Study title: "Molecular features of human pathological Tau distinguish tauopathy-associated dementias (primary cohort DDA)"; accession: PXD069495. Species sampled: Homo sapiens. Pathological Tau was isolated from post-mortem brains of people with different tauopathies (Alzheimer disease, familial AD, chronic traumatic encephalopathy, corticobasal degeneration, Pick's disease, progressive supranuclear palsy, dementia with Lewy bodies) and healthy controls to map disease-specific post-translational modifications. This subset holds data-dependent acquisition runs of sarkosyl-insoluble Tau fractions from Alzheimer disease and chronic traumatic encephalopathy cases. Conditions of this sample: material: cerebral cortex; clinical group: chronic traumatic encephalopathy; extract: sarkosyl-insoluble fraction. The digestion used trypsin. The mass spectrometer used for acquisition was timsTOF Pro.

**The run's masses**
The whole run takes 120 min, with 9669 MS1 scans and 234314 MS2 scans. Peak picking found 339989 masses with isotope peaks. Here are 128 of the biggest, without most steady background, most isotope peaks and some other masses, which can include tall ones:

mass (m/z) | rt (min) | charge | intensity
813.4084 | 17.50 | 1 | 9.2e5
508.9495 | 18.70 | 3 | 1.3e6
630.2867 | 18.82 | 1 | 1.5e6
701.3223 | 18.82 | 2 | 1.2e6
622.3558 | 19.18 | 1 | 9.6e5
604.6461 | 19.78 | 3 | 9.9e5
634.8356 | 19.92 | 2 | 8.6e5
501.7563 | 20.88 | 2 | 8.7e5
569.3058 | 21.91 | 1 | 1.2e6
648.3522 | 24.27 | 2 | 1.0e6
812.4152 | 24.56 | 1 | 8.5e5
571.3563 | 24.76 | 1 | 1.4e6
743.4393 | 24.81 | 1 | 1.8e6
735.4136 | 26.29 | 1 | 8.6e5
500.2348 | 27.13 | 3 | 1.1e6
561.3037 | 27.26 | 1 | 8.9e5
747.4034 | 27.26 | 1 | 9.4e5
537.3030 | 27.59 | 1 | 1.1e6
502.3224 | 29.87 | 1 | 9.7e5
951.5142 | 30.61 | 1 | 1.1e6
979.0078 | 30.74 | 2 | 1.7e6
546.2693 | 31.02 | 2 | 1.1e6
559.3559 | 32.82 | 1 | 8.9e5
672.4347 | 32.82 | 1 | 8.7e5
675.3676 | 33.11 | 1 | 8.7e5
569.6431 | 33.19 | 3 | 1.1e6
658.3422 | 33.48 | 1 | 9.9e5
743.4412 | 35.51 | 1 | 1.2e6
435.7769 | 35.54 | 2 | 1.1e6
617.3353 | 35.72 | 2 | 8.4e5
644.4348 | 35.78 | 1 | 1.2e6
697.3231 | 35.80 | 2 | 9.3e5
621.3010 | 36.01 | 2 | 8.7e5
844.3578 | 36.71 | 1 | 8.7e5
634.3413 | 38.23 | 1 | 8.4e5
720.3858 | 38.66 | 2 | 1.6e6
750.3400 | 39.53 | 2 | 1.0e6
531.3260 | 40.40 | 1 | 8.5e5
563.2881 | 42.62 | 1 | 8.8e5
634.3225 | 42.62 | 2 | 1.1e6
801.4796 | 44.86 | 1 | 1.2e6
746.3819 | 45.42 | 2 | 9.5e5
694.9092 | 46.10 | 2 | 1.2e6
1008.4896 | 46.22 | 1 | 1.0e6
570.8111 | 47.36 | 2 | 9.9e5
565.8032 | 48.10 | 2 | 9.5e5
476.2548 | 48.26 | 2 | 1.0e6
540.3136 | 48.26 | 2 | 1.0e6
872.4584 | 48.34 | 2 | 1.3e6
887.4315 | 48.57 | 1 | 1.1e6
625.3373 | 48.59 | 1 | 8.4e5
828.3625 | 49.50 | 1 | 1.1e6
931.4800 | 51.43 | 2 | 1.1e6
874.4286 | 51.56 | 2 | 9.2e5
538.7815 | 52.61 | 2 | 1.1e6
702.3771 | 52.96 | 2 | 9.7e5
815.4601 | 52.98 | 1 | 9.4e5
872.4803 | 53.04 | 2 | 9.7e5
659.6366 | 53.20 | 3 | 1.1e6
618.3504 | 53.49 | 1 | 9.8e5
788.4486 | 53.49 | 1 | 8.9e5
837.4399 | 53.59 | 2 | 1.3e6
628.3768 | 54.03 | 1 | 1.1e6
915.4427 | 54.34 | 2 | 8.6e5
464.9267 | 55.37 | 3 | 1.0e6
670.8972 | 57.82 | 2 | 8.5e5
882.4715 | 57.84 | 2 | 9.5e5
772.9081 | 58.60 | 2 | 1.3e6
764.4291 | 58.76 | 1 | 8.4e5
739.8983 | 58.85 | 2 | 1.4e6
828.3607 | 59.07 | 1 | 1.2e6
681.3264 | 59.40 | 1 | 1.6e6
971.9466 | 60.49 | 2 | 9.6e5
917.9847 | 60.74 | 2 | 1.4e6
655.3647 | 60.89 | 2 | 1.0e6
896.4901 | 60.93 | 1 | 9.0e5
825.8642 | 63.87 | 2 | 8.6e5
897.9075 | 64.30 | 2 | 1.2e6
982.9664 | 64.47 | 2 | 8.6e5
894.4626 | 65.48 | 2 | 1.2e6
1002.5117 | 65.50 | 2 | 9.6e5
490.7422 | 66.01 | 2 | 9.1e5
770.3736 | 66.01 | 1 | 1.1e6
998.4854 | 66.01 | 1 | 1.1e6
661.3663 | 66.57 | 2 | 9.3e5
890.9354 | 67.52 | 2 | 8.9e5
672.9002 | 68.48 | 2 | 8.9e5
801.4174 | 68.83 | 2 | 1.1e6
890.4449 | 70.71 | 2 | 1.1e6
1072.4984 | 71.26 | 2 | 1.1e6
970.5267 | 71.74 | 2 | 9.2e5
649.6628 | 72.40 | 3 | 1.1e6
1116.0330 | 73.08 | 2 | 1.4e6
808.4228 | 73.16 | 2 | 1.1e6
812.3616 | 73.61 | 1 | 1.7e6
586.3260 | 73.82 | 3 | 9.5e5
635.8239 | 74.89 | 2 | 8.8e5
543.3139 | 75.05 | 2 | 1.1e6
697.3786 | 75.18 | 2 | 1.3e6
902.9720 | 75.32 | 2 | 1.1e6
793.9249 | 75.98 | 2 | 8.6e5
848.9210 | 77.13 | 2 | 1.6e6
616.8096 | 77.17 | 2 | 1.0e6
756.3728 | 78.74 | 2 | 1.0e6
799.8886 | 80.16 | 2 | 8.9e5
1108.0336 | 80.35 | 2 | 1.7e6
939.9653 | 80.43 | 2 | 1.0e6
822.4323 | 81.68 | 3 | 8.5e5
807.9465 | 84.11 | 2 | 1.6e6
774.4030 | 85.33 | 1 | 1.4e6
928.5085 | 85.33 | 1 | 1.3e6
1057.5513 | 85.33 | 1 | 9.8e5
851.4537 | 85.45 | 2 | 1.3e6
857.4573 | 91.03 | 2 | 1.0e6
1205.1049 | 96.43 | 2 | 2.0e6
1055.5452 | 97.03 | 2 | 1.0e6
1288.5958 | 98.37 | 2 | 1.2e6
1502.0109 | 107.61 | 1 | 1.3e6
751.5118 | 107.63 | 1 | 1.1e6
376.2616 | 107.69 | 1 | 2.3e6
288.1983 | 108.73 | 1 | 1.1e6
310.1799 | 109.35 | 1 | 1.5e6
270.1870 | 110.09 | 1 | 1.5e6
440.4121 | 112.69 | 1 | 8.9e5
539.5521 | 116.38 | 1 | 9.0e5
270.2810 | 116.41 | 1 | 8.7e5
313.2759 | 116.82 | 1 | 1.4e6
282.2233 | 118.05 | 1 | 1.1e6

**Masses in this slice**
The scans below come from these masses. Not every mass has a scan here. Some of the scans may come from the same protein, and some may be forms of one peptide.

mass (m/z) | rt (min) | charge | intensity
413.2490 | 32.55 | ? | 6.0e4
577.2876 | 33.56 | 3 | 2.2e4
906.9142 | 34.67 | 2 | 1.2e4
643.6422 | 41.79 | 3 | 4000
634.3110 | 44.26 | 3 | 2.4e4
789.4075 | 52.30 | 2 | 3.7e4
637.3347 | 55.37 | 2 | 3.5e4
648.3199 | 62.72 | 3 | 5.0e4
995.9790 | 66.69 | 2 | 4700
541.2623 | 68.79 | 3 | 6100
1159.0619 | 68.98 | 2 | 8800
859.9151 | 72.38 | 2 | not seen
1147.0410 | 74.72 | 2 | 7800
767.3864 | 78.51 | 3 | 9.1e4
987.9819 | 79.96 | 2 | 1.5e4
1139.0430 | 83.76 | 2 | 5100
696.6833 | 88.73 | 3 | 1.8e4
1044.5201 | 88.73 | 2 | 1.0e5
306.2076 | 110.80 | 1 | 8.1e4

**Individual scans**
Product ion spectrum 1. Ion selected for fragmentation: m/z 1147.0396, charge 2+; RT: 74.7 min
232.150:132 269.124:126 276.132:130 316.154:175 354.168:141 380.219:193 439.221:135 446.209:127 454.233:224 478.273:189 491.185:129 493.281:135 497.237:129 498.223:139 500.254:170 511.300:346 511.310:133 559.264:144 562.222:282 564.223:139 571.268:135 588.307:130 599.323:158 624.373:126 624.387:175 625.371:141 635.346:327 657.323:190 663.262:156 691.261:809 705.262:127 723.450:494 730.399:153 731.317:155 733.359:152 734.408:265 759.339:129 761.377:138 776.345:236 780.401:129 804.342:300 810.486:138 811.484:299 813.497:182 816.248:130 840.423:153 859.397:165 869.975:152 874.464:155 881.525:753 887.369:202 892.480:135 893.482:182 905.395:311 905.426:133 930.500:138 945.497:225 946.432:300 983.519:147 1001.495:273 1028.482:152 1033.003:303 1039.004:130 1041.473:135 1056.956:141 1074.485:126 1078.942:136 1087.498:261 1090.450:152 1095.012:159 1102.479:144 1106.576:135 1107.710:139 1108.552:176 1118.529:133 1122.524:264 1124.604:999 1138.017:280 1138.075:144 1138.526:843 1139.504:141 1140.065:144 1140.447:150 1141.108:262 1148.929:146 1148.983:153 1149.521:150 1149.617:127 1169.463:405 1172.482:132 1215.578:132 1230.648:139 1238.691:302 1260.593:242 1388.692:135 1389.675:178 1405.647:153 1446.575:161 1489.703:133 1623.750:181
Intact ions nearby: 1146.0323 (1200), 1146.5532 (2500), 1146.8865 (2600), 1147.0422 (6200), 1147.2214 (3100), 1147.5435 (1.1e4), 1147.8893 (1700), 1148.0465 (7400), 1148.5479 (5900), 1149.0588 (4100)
Interpreted peaks: {"511.300": "y4", "624.387": "y5", "723.450": "y6", "810.486": "y7", "881.525": "y8", "1124.604": "y10", "1388.692": "y12", "1489.703": "y13", "491.185": "b4", "562.222": "b5", "691.261": "b6", "804.342": "b7", "905.395": "b8", "1169.463": "b10", "1106.576": "y10-18", "498.223": "b5-64", "887.369": "b8-18", "316.154": "a3", "1138.017": "precursor-18^2+", "1138.526": "precursor-17^2+"}
Suggested sequence: VEDM[Oxidation]AELTC[Trioxidation]LNEASVLHNLK - 90%

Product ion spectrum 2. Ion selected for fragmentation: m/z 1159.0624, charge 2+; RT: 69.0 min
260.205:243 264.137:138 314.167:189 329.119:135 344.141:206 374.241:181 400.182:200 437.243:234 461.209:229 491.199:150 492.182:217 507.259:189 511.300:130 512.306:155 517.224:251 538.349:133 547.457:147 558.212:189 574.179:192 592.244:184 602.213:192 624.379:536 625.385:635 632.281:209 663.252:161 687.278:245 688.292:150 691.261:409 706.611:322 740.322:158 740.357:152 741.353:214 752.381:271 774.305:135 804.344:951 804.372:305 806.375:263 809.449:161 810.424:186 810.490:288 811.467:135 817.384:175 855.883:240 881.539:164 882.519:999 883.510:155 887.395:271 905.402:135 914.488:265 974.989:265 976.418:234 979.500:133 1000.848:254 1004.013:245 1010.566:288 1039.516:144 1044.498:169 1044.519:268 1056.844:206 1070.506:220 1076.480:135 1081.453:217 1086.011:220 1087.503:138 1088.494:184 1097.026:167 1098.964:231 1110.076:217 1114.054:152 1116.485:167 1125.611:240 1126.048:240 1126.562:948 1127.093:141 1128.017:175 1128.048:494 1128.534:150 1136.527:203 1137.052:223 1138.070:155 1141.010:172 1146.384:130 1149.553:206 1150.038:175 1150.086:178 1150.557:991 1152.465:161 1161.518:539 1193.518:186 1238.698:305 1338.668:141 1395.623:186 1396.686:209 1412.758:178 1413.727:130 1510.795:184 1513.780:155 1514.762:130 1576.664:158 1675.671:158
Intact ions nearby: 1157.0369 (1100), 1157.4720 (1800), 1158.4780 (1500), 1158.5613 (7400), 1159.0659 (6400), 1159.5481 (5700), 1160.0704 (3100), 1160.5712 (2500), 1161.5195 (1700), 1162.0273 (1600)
Relative to scan 1, this peptide measures about 24.05 Da heavier. Shared peaks include scan 1's b6, b7, b8, y4, y5 and y7. Moved by the same mass: that scan's y13 to 1513.780.
Interpreted peaks: {"374.241": "y3", "511.300": "y4", "624.379": "y5", "810.490": "y7", "1010.566": "y9", "1125.611": "y10", "1238.698": "y11", "1513.780": "y13", "344.141": "b3", "691.261": "b6", "804.344": "b7", "905.402": "b8", "1086.011": "b19^2+", "887.395": "b8-18", "1128.534": "b10-64", "1576.664": "b14-18", "1150.038": "precursor-18^2+", "1150.557": "precursor-17^2+", "461.209": "int M[Oxidation]AEL"}
Suggested sequence: VEDM[Oxidation]AELTC[Propionamide]LN[Deamidated]EASVLHNLK - 95%

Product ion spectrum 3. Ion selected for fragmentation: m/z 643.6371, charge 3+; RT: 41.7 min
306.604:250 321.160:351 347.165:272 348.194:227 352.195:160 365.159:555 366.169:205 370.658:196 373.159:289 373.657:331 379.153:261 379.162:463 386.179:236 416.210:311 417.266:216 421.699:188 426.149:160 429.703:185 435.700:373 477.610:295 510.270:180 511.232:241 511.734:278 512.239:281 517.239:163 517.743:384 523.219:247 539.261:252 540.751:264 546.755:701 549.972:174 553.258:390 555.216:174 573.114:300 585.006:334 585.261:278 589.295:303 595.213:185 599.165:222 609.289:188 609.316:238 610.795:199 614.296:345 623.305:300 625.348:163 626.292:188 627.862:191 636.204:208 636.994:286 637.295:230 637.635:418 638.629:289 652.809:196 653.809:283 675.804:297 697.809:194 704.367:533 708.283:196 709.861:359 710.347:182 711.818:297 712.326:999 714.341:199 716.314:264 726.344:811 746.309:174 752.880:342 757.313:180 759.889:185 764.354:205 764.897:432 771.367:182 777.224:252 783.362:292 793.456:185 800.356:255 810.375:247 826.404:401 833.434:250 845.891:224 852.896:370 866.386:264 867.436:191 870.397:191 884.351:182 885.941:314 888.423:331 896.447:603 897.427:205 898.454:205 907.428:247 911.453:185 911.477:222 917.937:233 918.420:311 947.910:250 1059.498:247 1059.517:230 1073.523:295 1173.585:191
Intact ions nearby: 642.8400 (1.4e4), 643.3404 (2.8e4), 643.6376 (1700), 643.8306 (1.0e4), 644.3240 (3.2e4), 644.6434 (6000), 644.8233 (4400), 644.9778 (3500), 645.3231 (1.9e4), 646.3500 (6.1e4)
Interpreted peaks: {"712.326": "y6", "896.447": "y8", "1059.517": "y9", "426.149": "b3", "757.313": "b6", "379.162": "b6^2+", "870.397": "b7", "435.700": "b7^2+", "517.239": "b8^2+", "609.289": "b10^2+", "652.809": "b11^2+", "321.160": "y2-17", "637.635": "precursor-18^3+"}
Suggested sequence: [Formyl]-HEMPPHIYAISESAYR - 25%

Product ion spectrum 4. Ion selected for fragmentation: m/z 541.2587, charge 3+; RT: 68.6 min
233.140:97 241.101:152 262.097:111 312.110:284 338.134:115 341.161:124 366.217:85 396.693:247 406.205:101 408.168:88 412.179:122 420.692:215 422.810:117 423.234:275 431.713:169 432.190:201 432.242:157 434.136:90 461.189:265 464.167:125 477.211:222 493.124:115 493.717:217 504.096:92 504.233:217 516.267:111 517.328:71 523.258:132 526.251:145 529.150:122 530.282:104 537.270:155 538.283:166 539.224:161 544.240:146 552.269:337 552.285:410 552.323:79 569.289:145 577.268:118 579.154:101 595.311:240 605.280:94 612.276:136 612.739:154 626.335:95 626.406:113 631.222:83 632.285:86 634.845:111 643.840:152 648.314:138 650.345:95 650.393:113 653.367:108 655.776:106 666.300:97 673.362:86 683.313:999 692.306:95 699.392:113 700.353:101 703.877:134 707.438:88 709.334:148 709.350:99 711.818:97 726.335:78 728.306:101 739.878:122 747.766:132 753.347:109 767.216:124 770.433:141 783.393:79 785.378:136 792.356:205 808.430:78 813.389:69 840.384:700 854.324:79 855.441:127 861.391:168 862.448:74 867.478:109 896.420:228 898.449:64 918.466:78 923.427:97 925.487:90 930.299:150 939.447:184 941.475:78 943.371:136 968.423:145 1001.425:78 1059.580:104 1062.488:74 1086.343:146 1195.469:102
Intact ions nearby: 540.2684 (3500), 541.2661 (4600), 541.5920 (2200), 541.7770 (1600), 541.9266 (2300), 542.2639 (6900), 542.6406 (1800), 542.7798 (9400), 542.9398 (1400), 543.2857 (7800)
Interpreted peaks: {"423.234": "y3", "552.285": "y4", "683.313": "y5", "896.420": "y7", "312.110": "b2", "538.283": "b4", "595.311": "b5", "726.335": "b6", "840.384": "b7", "420.692": "b7^2+", "939.447": "b8", "406.205": "y3-17", "666.300": "y5-17", "412.179": "b7-17^2+"}
Suggested sequence: C[Propionamide]HLLGMNVMEFTR - 99%

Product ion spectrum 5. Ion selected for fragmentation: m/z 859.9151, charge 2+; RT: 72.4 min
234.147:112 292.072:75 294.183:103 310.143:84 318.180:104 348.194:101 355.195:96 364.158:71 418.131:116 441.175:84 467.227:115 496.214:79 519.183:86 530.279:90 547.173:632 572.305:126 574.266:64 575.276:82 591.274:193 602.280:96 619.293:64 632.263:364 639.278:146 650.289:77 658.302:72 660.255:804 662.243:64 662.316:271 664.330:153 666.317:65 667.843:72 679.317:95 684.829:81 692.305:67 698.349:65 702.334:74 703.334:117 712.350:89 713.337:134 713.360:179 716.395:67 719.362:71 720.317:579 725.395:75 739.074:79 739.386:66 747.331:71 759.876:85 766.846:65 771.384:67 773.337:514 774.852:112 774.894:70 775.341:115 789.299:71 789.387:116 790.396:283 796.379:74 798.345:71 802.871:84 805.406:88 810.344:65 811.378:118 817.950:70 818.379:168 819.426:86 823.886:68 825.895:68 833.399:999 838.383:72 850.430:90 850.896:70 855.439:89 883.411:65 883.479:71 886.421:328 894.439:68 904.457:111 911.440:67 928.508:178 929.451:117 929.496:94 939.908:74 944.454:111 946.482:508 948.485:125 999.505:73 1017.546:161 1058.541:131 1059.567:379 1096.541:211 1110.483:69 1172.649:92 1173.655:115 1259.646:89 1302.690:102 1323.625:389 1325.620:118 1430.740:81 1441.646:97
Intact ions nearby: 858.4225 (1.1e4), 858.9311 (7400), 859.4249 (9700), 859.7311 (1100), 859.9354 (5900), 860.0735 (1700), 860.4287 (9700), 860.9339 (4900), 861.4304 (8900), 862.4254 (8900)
Interpreted peaks: {"234.147": "y2", "591.274": "y5", "720.317": "y6", "833.399": "y7", "946.482": "y8", "1059.567": "y9", "1172.649": "y10", "1430.740": "y12", "418.131": "b3", "547.173": "b4", "660.255": "b5", "773.337": "b6", "886.421": "b7", "999.505": "b8", "929.451": "y8-17", "771.384": "y13-18^2+", "632.263": "a5", "850.896": "precursor-18^2+", "1173.655": "y10 13C"}
Suggested sequence: [Formyl]-MEEEILLLEDQNSK - 90%

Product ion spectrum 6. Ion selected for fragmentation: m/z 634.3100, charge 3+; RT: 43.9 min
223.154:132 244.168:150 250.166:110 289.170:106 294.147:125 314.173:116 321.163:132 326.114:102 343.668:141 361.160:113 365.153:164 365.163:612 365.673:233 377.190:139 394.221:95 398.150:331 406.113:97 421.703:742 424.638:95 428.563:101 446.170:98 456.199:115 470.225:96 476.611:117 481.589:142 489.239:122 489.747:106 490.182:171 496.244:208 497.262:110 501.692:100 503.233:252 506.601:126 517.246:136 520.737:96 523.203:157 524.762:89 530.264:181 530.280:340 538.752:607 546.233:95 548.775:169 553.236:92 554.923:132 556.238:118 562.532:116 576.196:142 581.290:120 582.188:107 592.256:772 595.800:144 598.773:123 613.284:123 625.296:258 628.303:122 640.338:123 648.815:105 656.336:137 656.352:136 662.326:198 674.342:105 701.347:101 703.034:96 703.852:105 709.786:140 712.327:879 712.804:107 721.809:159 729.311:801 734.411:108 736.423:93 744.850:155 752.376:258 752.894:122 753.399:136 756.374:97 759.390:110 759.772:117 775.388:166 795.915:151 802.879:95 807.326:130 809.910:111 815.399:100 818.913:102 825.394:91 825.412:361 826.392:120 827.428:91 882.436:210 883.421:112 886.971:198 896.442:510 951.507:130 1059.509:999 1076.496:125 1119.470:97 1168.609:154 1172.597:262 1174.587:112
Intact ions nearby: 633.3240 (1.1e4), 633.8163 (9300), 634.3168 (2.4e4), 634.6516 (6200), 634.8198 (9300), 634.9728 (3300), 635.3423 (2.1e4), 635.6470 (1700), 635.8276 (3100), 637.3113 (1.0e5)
Interpreted peaks: {"496.244": "y4", "625.296": "y5", "712.327": "y6", "825.412": "y7", "896.442": "y8", "1059.509": "y9", "530.264": "y9^2+", "1172.597": "y10", "703.852": "y12^2+", "752.376": "y13^2+", "882.436": "y15^2+", "398.150": "b3", "592.256": "b5", "729.311": "b6", "365.163": "b6^2+", "421.703": "b7^2+", "503.233": "b8^2+", "1076.496": "b9", "538.752": "b9^2+", "628.303": "precursor-18^3+"}
Suggested sequence: HEMPPHIYAISESAYR - 99%

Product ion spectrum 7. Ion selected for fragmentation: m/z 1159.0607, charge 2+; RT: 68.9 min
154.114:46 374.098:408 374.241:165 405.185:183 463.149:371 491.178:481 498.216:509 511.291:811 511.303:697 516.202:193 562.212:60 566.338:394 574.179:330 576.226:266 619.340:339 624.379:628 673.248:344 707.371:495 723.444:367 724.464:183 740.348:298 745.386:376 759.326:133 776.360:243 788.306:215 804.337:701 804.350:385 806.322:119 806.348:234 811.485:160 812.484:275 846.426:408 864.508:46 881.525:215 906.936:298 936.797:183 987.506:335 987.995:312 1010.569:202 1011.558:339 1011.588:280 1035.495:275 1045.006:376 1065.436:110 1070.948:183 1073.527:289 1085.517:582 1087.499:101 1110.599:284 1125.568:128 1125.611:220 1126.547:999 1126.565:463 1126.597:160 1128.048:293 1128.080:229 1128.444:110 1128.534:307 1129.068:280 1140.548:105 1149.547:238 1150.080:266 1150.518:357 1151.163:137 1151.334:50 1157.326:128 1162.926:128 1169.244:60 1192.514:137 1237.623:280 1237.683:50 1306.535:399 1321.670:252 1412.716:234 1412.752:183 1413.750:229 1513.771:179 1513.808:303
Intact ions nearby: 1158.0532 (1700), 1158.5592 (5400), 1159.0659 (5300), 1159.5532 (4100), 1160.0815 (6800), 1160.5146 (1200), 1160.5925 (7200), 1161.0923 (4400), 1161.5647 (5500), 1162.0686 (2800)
Same precursor as scan 2 and at about the same time. The peaks in common include that scan's b7, y3, y4, y5, y9, y10 and y13.
Interpreted peaks: {"374.241": "y3", "511.303": "y4", "624.379": "y5", "723.444": "y6", "881.525": "y8", "1010.569": "y9", "1125.611": "y10", "1412.716": "y12", "1513.771": "y13", "987.506": "y17^2+", "1045.006": "y18^2+", "491.178": "b4", "562.212": "b5", "804.350": "b7", "1192.514": "b10", "864.508": "y8-17", "673.248": "b6-18", "740.348": "b7-64", "1128.534": "b10-64", "463.149": "int EDM[Oxidation]A"}
Suggested sequence: VEDM[Oxidation]AELTC[Propionamide]LN[Deamidated]EASVLHNLK - 98%

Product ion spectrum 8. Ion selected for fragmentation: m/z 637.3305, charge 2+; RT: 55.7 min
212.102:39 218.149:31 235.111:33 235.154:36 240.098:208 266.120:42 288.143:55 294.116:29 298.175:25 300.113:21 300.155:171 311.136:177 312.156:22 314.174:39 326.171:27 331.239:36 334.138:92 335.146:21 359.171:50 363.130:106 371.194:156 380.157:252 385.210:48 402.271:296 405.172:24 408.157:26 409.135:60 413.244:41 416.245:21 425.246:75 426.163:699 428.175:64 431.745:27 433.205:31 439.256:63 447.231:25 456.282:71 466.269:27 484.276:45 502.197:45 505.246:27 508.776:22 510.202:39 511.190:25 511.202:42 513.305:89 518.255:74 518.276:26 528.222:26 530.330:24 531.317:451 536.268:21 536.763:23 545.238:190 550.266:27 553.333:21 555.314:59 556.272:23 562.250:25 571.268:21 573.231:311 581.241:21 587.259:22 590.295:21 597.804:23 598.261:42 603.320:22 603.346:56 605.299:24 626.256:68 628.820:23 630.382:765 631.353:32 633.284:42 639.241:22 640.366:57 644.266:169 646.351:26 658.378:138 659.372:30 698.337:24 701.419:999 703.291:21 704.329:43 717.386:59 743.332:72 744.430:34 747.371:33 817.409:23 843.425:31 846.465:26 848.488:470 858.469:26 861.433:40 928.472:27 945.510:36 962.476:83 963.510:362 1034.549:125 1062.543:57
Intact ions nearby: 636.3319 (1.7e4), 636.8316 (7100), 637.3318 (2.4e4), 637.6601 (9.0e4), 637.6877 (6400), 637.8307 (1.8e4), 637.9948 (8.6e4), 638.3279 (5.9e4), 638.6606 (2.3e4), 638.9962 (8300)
Interpreted peaks: {"218.149": "y2", "331.239": "y3", "402.271": "y4", "531.317": "y5", "630.382": "y6", "701.419": "y7", "848.488": "y8", "963.510": "y9", "1034.549": "y10", "240.098": "b2", "311.136": "b3", "426.163": "b4", "573.231": "b5", "644.266": "b6", "743.332": "b7", "513.305": "y5-18", "945.510": "y9-18", "508.776": "y10-18^2+", "408.157": "b4-18", "409.135": "b4-17", "626.256": "b6-18", "212.102": "a2", "545.238": "a5", "628.820": "precursor-17^2+", "300.155": "int AVE", "334.138": "int ADF", "371.194": "int AVEA", "385.210": "int EALA", "433.205": "int DFAV"}
Suggested sequence: [Glu->pyro-Glu]-EQADFAVEALAK - 75%

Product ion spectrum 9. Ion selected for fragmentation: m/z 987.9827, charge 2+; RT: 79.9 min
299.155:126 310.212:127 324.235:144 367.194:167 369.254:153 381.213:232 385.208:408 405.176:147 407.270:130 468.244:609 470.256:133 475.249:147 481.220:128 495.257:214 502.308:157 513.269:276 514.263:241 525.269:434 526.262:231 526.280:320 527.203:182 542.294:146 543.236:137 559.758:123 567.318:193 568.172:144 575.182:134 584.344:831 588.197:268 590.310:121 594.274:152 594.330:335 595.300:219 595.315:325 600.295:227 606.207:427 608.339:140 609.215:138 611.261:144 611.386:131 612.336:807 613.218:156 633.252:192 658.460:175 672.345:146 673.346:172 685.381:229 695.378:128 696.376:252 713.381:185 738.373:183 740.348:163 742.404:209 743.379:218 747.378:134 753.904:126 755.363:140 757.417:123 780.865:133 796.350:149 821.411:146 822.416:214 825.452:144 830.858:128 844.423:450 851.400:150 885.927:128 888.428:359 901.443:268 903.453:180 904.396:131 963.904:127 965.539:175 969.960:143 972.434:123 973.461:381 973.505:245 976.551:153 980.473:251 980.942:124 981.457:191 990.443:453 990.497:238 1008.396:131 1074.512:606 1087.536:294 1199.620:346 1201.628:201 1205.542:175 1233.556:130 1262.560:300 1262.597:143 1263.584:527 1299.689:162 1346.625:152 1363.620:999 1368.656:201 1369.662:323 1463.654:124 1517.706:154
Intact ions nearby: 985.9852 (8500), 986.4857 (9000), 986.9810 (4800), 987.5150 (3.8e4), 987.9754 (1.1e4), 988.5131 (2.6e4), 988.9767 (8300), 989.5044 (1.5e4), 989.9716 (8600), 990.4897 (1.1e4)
Interpreted peaks: {"381.213": "y3", "468.244": "y4", "525.269": "y5", "672.345": "y6", "743.379": "y7", "844.423": "y8", "973.461": "y9", "1074.512": "y10", "1205.542": "y11", "1262.560": "y12", "1363.620": "y13", "385.208": "b4", "513.269": "b5", "612.336": "b6", "713.381": "b7", "901.443": "b9", "594.274": "y11-18^2+", "367.194": "b4-18", "495.257": "b5-18", "594.330": "b6-18", "595.315": "b6-17", "695.378": "b7-18", "584.344": "a6"}
Suggested sequence: VGLDQVTGMTETAFGSAYK - 99%

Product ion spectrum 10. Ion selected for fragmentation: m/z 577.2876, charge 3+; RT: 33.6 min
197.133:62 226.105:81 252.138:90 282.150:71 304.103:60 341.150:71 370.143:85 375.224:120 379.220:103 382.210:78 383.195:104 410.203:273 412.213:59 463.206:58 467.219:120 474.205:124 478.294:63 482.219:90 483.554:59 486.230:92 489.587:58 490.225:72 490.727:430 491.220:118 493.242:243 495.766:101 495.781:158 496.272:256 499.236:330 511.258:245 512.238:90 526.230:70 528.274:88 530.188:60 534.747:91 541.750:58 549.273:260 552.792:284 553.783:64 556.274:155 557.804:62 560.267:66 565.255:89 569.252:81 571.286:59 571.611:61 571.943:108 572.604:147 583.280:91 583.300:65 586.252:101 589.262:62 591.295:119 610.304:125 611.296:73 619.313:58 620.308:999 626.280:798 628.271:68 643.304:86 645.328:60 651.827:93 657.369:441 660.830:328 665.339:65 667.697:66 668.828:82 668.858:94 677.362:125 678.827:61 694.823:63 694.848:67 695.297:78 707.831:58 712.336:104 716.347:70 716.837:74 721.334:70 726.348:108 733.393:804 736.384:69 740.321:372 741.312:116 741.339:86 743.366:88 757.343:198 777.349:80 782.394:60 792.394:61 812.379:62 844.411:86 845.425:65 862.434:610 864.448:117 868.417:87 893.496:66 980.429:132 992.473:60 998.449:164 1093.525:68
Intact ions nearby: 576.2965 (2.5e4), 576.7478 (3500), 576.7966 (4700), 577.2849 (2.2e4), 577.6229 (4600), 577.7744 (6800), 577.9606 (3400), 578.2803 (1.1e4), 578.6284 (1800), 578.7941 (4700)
Interpreted peaks: {"375.224": "y3", "549.273": "y4", "620.308": "y5", "733.393": "y6", "862.434": "y7", "495.766": "y8^2+", "552.792": "y9^2+", "610.304": "y10^2+", "660.830": "y11^2+", "716.347": "y12^2+", "410.203": "b4", "511.258": "b5", "626.280": "b6", "740.321": "b7", "868.417": "b8", "499.236": "b9^2+", "591.295": "b11^2+", "844.411": "y7-18", "651.827": "y11-18^2+", "707.831": "y12-17^2+", "792.394": "y14-18^2+", "282.150": "b3-17", "493.242": "b5-18", "980.429": "b9-17", "490.225": "b9-18^2+", "490.727": "b9-17^2+", "1093.525": "b10-17", "382.210": "a4", "571.286": "precursor-18^3+", "571.611": "precursor-17^3+", "383.195": "int GLE[Dehydrated]T", "474.205": "int AC[Propionamide]EV", "571.943": "precursor-17^3+ 13C"}
Suggested sequence: QGLE[Dehydrated]TDNKELAC[Propionamide]EVK - 55%; or QGLET[Dehydrated]DNKELAC[Propionamide]EVK - 30%

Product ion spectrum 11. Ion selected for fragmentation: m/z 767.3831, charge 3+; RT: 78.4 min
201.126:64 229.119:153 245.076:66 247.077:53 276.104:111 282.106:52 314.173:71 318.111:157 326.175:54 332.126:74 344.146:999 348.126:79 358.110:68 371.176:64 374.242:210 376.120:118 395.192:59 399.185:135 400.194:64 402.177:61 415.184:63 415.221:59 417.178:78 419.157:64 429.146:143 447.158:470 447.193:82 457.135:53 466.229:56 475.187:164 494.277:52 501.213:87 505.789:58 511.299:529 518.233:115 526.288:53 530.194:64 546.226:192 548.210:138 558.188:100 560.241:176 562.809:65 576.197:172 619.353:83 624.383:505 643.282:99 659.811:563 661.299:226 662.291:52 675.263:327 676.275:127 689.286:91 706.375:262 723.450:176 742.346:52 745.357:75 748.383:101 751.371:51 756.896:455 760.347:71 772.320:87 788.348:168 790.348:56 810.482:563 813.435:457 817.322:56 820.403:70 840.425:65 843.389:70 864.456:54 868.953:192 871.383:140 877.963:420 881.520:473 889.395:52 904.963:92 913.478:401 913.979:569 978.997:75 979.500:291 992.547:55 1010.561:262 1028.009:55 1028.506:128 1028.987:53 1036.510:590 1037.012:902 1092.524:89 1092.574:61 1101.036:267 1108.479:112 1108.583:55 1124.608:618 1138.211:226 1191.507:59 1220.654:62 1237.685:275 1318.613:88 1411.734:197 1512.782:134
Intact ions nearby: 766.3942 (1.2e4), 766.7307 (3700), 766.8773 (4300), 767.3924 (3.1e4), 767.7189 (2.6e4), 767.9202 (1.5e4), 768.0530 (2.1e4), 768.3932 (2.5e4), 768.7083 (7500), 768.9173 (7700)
Compared with scan 1, this peptide measures about 7.06 Da heavier. The peaks in common include scan 1's y4, y5, y6, y7, y8 and y10.
Interpreted peaks: {"374.242": "y3", "511.299": "y4", "624.383": "y5", "723.450": "y6", "810.482": "y7", "881.520": "y8", "1010.561": "y9", "505.789": "y9^2+", "1124.608": "y10", "562.809": "y10^2+", "1237.685": "y11", "619.353": "y11^2+", "1411.734": "y12", "706.375": "y12^2+", "1512.782": "y13", "756.896": "y13^2+", "813.435": "y14^2+", "877.963": "y15^2+", "913.478": "y16^2+", "978.997": "y17^2+", "1036.510": "y18^2+", "1101.036": "y19^2+", "229.119": "b2", "344.146": "b3", "475.187": "b4", "546.226": "b5", "675.263": "b6", "788.348": "b7", "889.395": "b8", "494.277": "y4-17", "992.547": "y9-18", "1220.654": "y11-17", "748.383": "y13-17^2+", "868.953": "y15-18^2+", "904.963": "y16-17^2+", "1028.009": "y18-17^2+", "1092.524": "y19-17^2+", "871.383": "b8-18", "201.126": "a2", "447.193": "a4", "245.076": "int ED", "314.173": "int AEL", "318.111": "int DMA", "332.126": "int MAE", "376.120": "int EDM", "415.221": "int AELT", "447.158": "int EDMA", "913.979": "y16^2+ 13C", "1028.506": "y18-17^2+ 13C", "1037.012": "y18^2+ 13C"}
Suggested sequence: VEDMAELTC[Propionamide]LNEASVLHNLK - 99%

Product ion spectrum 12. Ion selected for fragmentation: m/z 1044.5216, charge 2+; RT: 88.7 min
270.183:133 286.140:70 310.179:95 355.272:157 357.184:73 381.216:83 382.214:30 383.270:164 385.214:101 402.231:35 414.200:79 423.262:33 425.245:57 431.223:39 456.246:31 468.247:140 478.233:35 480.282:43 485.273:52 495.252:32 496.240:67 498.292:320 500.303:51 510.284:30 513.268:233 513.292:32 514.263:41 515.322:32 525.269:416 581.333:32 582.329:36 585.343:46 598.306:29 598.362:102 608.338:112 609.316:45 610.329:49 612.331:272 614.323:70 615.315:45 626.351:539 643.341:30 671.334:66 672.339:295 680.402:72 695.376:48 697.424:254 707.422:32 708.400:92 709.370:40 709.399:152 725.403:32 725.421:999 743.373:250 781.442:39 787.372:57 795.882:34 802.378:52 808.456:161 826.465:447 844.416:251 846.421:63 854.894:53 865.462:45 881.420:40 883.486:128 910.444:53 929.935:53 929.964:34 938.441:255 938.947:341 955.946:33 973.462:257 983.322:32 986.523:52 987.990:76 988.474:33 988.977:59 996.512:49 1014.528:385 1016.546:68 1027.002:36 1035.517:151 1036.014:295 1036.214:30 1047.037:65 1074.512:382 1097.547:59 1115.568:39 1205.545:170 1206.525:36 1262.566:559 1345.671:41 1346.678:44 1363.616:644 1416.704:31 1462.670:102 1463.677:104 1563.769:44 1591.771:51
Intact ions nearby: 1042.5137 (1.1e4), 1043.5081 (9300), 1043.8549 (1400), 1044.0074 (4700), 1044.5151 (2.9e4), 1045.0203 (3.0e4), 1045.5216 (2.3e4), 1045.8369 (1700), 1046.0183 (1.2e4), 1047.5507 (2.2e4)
Compared with scan 9, the neutral mass is about 113.08 Da heavier. Recurring here: that scan's y6, y7, y8, y9, y10, y11, y12 and y13. Shifted by that mass: scan 9's b4 to 498.292 (b5 here), b5 to 626.351 (b6 here), b6 to 725.421 (b7 here), b7 to 826.465 (b8 here), b9 to 1014.528 (b10 here).
Interpreted peaks: {"310.179": "y2", "381.216": "y3", "468.247": "y4", "525.269": "y5", "672.339": "y6", "743.373": "y7", "844.416": "y8", "973.462": "y9", "1074.512": "y10", "1205.545": "y11", "1262.566": "y12", "1363.616": "y13", "1462.670": "y14", "795.882": "y15^2+", "938.441": "y18^2+", "987.990": "y19^2+", "270.183": "b3", "383.270": "b4", "498.292": "b5", "626.351": "b6", "725.421": "b7", "826.465": "b8", "883.486": "b9", "1014.528": "b10", "1115.568": "b11", "1345.671": "b13", "1416.704": "b14", "1563.769": "b15", "787.372": "y15-17^2+", "929.935": "y18-17^2+", "480.282": "b5-18", "608.338": "b6-18", "609.316": "b6-17", "707.422": "b7-18", "708.400": "b7-17", "808.456": "b8-18", "865.462": "b9-18", "996.512": "b10-18", "1097.547": "b11-18", "355.272": "a4", "697.424": "a7", "1035.517": "precursor-18^2+", "1036.014": "precursor-17^2+", "286.140": "int GLD", "414.200": "int GLDQ", "456.246": "int LDQV", "938.947": "y18^2+ 13C", "1346.678": "b13 13C", "1463.677": "y14 13C"}
Suggested sequence: IVGLDQVTGMTETAFGSAYK - 99%

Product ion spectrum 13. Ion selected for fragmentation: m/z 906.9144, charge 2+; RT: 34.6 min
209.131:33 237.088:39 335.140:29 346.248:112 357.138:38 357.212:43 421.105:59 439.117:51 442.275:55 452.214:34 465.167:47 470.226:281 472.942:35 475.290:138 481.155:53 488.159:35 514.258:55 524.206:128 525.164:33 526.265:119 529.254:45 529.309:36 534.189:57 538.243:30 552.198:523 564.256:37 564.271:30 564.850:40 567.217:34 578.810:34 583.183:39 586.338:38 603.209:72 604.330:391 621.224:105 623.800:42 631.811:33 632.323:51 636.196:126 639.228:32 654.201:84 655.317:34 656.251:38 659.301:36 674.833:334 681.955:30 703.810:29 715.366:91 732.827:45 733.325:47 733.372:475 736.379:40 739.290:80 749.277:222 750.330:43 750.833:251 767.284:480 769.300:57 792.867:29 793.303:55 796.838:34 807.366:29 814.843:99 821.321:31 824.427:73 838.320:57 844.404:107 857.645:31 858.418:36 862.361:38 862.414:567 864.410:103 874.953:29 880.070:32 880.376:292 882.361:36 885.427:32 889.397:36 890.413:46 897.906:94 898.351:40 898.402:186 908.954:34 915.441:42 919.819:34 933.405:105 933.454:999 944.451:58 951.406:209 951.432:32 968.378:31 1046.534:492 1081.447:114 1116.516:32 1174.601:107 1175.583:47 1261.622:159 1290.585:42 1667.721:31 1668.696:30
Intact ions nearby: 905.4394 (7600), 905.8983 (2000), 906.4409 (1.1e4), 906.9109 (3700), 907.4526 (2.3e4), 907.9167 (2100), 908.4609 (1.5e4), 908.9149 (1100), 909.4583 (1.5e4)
Interpreted peaks: {"346.248": "y3", "475.290": "y4", "604.330": "y5", "733.372": "y6", "862.414": "y7", "933.454": "y8", "1046.534": "y9", "1174.601": "y10", "1261.622": "y11", "674.833": "y12^2+", "750.330": "y13^2+", "814.843": "y14^2+", "465.167": "b4", "552.198": "b5", "639.228": "b6", "767.284": "b7", "880.376": "b8", "951.406": "b9", "715.366": "y6-18", "844.404": "y7-18", "915.441": "y8-18", "534.189": "b5-18", "621.224": "b6-18", "749.277": "b7-18", "862.361": "b8-18", "933.405": "b9-18", "524.206": "a5", "739.290": "a7", "897.906": "precursor-18^2+", "898.402": "precursor-17^2+"}
Suggested sequence: IAEC[Trioxidation]SSQLAEEEEKAK - 90%

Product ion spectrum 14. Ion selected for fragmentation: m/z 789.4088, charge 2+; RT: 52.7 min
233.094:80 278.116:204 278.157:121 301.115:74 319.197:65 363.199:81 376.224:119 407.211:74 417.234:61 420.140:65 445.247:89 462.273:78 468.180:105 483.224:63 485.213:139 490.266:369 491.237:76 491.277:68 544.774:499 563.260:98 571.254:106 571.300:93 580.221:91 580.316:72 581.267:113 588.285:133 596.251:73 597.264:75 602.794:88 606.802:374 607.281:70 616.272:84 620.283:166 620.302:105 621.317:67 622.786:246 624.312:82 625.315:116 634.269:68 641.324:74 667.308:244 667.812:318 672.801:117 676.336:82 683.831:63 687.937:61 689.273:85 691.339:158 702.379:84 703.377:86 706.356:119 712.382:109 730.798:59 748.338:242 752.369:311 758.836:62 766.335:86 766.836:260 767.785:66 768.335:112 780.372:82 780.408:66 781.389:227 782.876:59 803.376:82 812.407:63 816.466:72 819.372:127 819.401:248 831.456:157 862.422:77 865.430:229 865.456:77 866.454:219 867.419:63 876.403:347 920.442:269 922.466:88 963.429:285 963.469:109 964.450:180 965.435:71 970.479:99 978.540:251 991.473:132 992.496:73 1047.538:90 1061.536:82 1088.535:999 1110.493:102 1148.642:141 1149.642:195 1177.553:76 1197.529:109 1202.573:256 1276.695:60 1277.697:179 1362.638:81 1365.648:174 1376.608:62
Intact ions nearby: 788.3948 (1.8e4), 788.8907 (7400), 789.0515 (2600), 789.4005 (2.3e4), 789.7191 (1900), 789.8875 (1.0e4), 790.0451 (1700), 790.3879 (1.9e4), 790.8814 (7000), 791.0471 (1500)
Interpreted peaks: {"319.197": "y3", "620.302": "y5", "691.339": "y6", "819.401": "y7", "920.442": "y8", "991.473": "y9", "1088.535": "y10", "544.774": "y10^2+", "1202.573": "y11", "1365.648": "y12", "376.224": "b3", "490.266": "b4", "641.324": "b6-17", "462.273": "a4", "780.408": "precursor-18^2+"}
Suggested sequence: VIYNPATQADWTAK - 99%

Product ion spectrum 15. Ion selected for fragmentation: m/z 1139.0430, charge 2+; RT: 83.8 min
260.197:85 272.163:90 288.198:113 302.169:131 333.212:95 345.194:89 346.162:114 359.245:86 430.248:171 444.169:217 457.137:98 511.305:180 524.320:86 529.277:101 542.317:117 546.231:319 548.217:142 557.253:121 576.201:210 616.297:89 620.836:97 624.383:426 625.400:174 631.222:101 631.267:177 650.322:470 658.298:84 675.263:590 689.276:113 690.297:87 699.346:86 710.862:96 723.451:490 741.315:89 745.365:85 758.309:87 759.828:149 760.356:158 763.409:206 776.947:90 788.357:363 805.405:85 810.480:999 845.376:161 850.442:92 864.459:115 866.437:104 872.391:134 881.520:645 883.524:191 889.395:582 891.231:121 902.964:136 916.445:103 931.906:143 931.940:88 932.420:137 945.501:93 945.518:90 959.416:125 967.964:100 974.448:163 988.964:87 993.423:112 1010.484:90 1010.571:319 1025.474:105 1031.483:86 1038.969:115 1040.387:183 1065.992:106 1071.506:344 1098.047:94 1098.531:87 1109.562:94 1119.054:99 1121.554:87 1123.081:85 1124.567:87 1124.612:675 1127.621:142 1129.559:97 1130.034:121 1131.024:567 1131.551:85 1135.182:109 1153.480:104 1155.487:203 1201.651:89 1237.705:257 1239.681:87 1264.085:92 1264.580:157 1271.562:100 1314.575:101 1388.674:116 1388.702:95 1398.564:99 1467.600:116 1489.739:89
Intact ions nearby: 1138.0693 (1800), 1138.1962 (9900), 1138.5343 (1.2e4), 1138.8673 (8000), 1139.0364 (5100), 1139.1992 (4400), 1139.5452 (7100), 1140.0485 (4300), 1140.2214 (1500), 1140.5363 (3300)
Compared with scan 1, the neutral mass is about 15.99 Da lighter. Recurring here: scan 1's y4, y5, y6, y7, y8, y10 and y12. Shifted by that mass: that scan's b5 to 546.231, b6 to 675.263, b7 to 788.357, b8 to 889.395, b10 to 1153.480.
Interpreted peaks: {"260.197": "y2", "511.305": "y4", "624.383": "y5", "723.451": "y6", "810.480": "y7", "881.520": "y8", "1010.571": "y9", "1124.612": "y10", "1237.705": "y11", "1388.674": "y12", "1489.739": "y13", "745.365": "y13^2+", "866.437": "y15^2+", "546.231": "b5", "675.263": "b6", "788.357": "b7", "889.395": "b8", "1040.387": "b9", "1153.480": "b10", "1467.600": "b13", "1065.992": "b19^2+", "760.356": "a7", "1130.034": "precursor-18^2+"}
Suggested sequence: VEDMAELTC[Trioxidation]LNEASVLHNLK - 90%

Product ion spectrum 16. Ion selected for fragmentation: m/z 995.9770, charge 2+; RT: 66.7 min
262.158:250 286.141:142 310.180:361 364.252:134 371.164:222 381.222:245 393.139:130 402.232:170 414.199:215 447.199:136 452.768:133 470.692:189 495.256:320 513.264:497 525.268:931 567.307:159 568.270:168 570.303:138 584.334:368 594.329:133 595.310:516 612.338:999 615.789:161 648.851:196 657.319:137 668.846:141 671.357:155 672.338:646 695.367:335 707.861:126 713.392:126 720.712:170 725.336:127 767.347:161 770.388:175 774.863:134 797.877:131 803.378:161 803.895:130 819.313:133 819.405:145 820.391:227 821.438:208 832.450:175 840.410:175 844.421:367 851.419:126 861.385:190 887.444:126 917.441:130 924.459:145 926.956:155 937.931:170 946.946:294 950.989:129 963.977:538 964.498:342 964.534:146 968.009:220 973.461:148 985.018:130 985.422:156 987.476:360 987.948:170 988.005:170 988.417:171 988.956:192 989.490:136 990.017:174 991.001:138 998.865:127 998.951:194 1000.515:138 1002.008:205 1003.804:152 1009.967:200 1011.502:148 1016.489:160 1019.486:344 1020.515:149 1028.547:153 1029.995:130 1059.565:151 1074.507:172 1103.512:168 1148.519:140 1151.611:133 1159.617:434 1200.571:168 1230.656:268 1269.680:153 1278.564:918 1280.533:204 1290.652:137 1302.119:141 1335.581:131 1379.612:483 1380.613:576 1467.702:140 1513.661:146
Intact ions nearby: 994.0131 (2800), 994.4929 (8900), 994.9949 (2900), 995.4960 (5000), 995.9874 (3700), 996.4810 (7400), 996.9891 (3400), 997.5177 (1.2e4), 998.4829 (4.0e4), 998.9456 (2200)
Relative to scan 9, this peptide measures about 15.99 Da heavier. Recurring here: that scan's b5, b6, b7, y5, y6, y8, y9 and y10. Shifted by that mass: scan 9's b9 to 917.441, y12 to 1278.564, y13 to 1379.612.
Interpreted peaks: {"310.180": "y2", "525.268": "y5", "672.338": "y6", "844.421": "y8", "973.461": "y9", "1074.507": "y10", "1278.564": "y12", "1379.612": "y13", "861.385": "y16^2+", "513.264": "b5", "612.338": "b6", "713.392": "b7", "917.441": "b9", "937.931": "y18-17^2+", "495.256": "b5-18", "594.329": "b6-18", "595.310": "b6-17", "695.367": "b7-18", "963.977": "precursor-64^2+", "987.476": "precursor-17^2+", "286.141": "int GLD", "414.199": "int GLDQ", "1380.613": "y13 13C"}
Suggested sequence: VGLDQVTGM[Oxidation]TETAFGSAYK - 99%

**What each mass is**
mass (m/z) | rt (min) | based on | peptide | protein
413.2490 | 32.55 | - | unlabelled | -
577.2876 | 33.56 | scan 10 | QGLE[Dehydrated]TDNKELAC[Propionamide]EVK (site uncertain) | MYH10
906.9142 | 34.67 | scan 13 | IAEC[Trioxidation]SSQLAEEEEKAK | MYH10
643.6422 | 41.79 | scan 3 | [Formyl]-HEMPPHIYAISESAYR (only a guess) | MYH10, if the peptide is right
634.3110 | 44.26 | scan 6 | HEMPPHIYAISESAYR | MYH10
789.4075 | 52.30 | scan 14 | VIYNPATQADWTAK | MYH10
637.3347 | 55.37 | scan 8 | [Glu->pyro-Glu]-EQADFAVEALAK (uncertain) | MYH10 (or a close relative), if the peptide is right
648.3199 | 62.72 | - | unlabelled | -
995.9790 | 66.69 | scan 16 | VGLDQVTGM[Oxidation]TETAFGSAYK | MYH10
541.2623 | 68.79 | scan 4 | C[Propionamide]HLLGMNVMEFTR | MYH10
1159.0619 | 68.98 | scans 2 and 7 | VEDM[Oxidation]AELTC[Propionamide]LN[Deamidated]EASVLHNLK | MYH10 (or a close relative)
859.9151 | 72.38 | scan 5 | [Formyl]-MEEEILLLEDQNSK | MYH10
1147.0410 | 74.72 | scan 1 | VEDM[Oxidation]AELTC[Trioxidation]LNEASVLHNLK | MYH10 (or a close relative)
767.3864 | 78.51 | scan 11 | VEDMAELTC[Propionamide]LNEASVLHNLK | MYH10 (or a close relative)
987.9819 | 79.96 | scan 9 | VGLDQVTGMTETAFGSAYK | MYH10
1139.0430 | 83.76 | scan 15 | VEDMAELTC[Trioxidation]LNEASVLHNLK | MYH10 (or a close relative)
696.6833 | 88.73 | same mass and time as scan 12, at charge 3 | IVGLDQVTGMTETAFGSAYK | MYH10
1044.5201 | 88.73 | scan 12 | IVGLDQVTGMTETAFGSAYK | MYH10
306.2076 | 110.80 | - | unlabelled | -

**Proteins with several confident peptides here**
- Scans 1, 2, 4, 5, 6, 7, 9, 10, 11, 12, 13, 14, 15 and 16: 9 peptides of Myosin-10 (MYH10, P35580). These scans cover residues 20-33, 87-106, 148-163, 382-394, 625-644, 983-996, 1008-1023 and 1227-1241 of its 1976 residues. 1 of the peptides could also come from a close relative. Scans 3 and 8 may belong here too.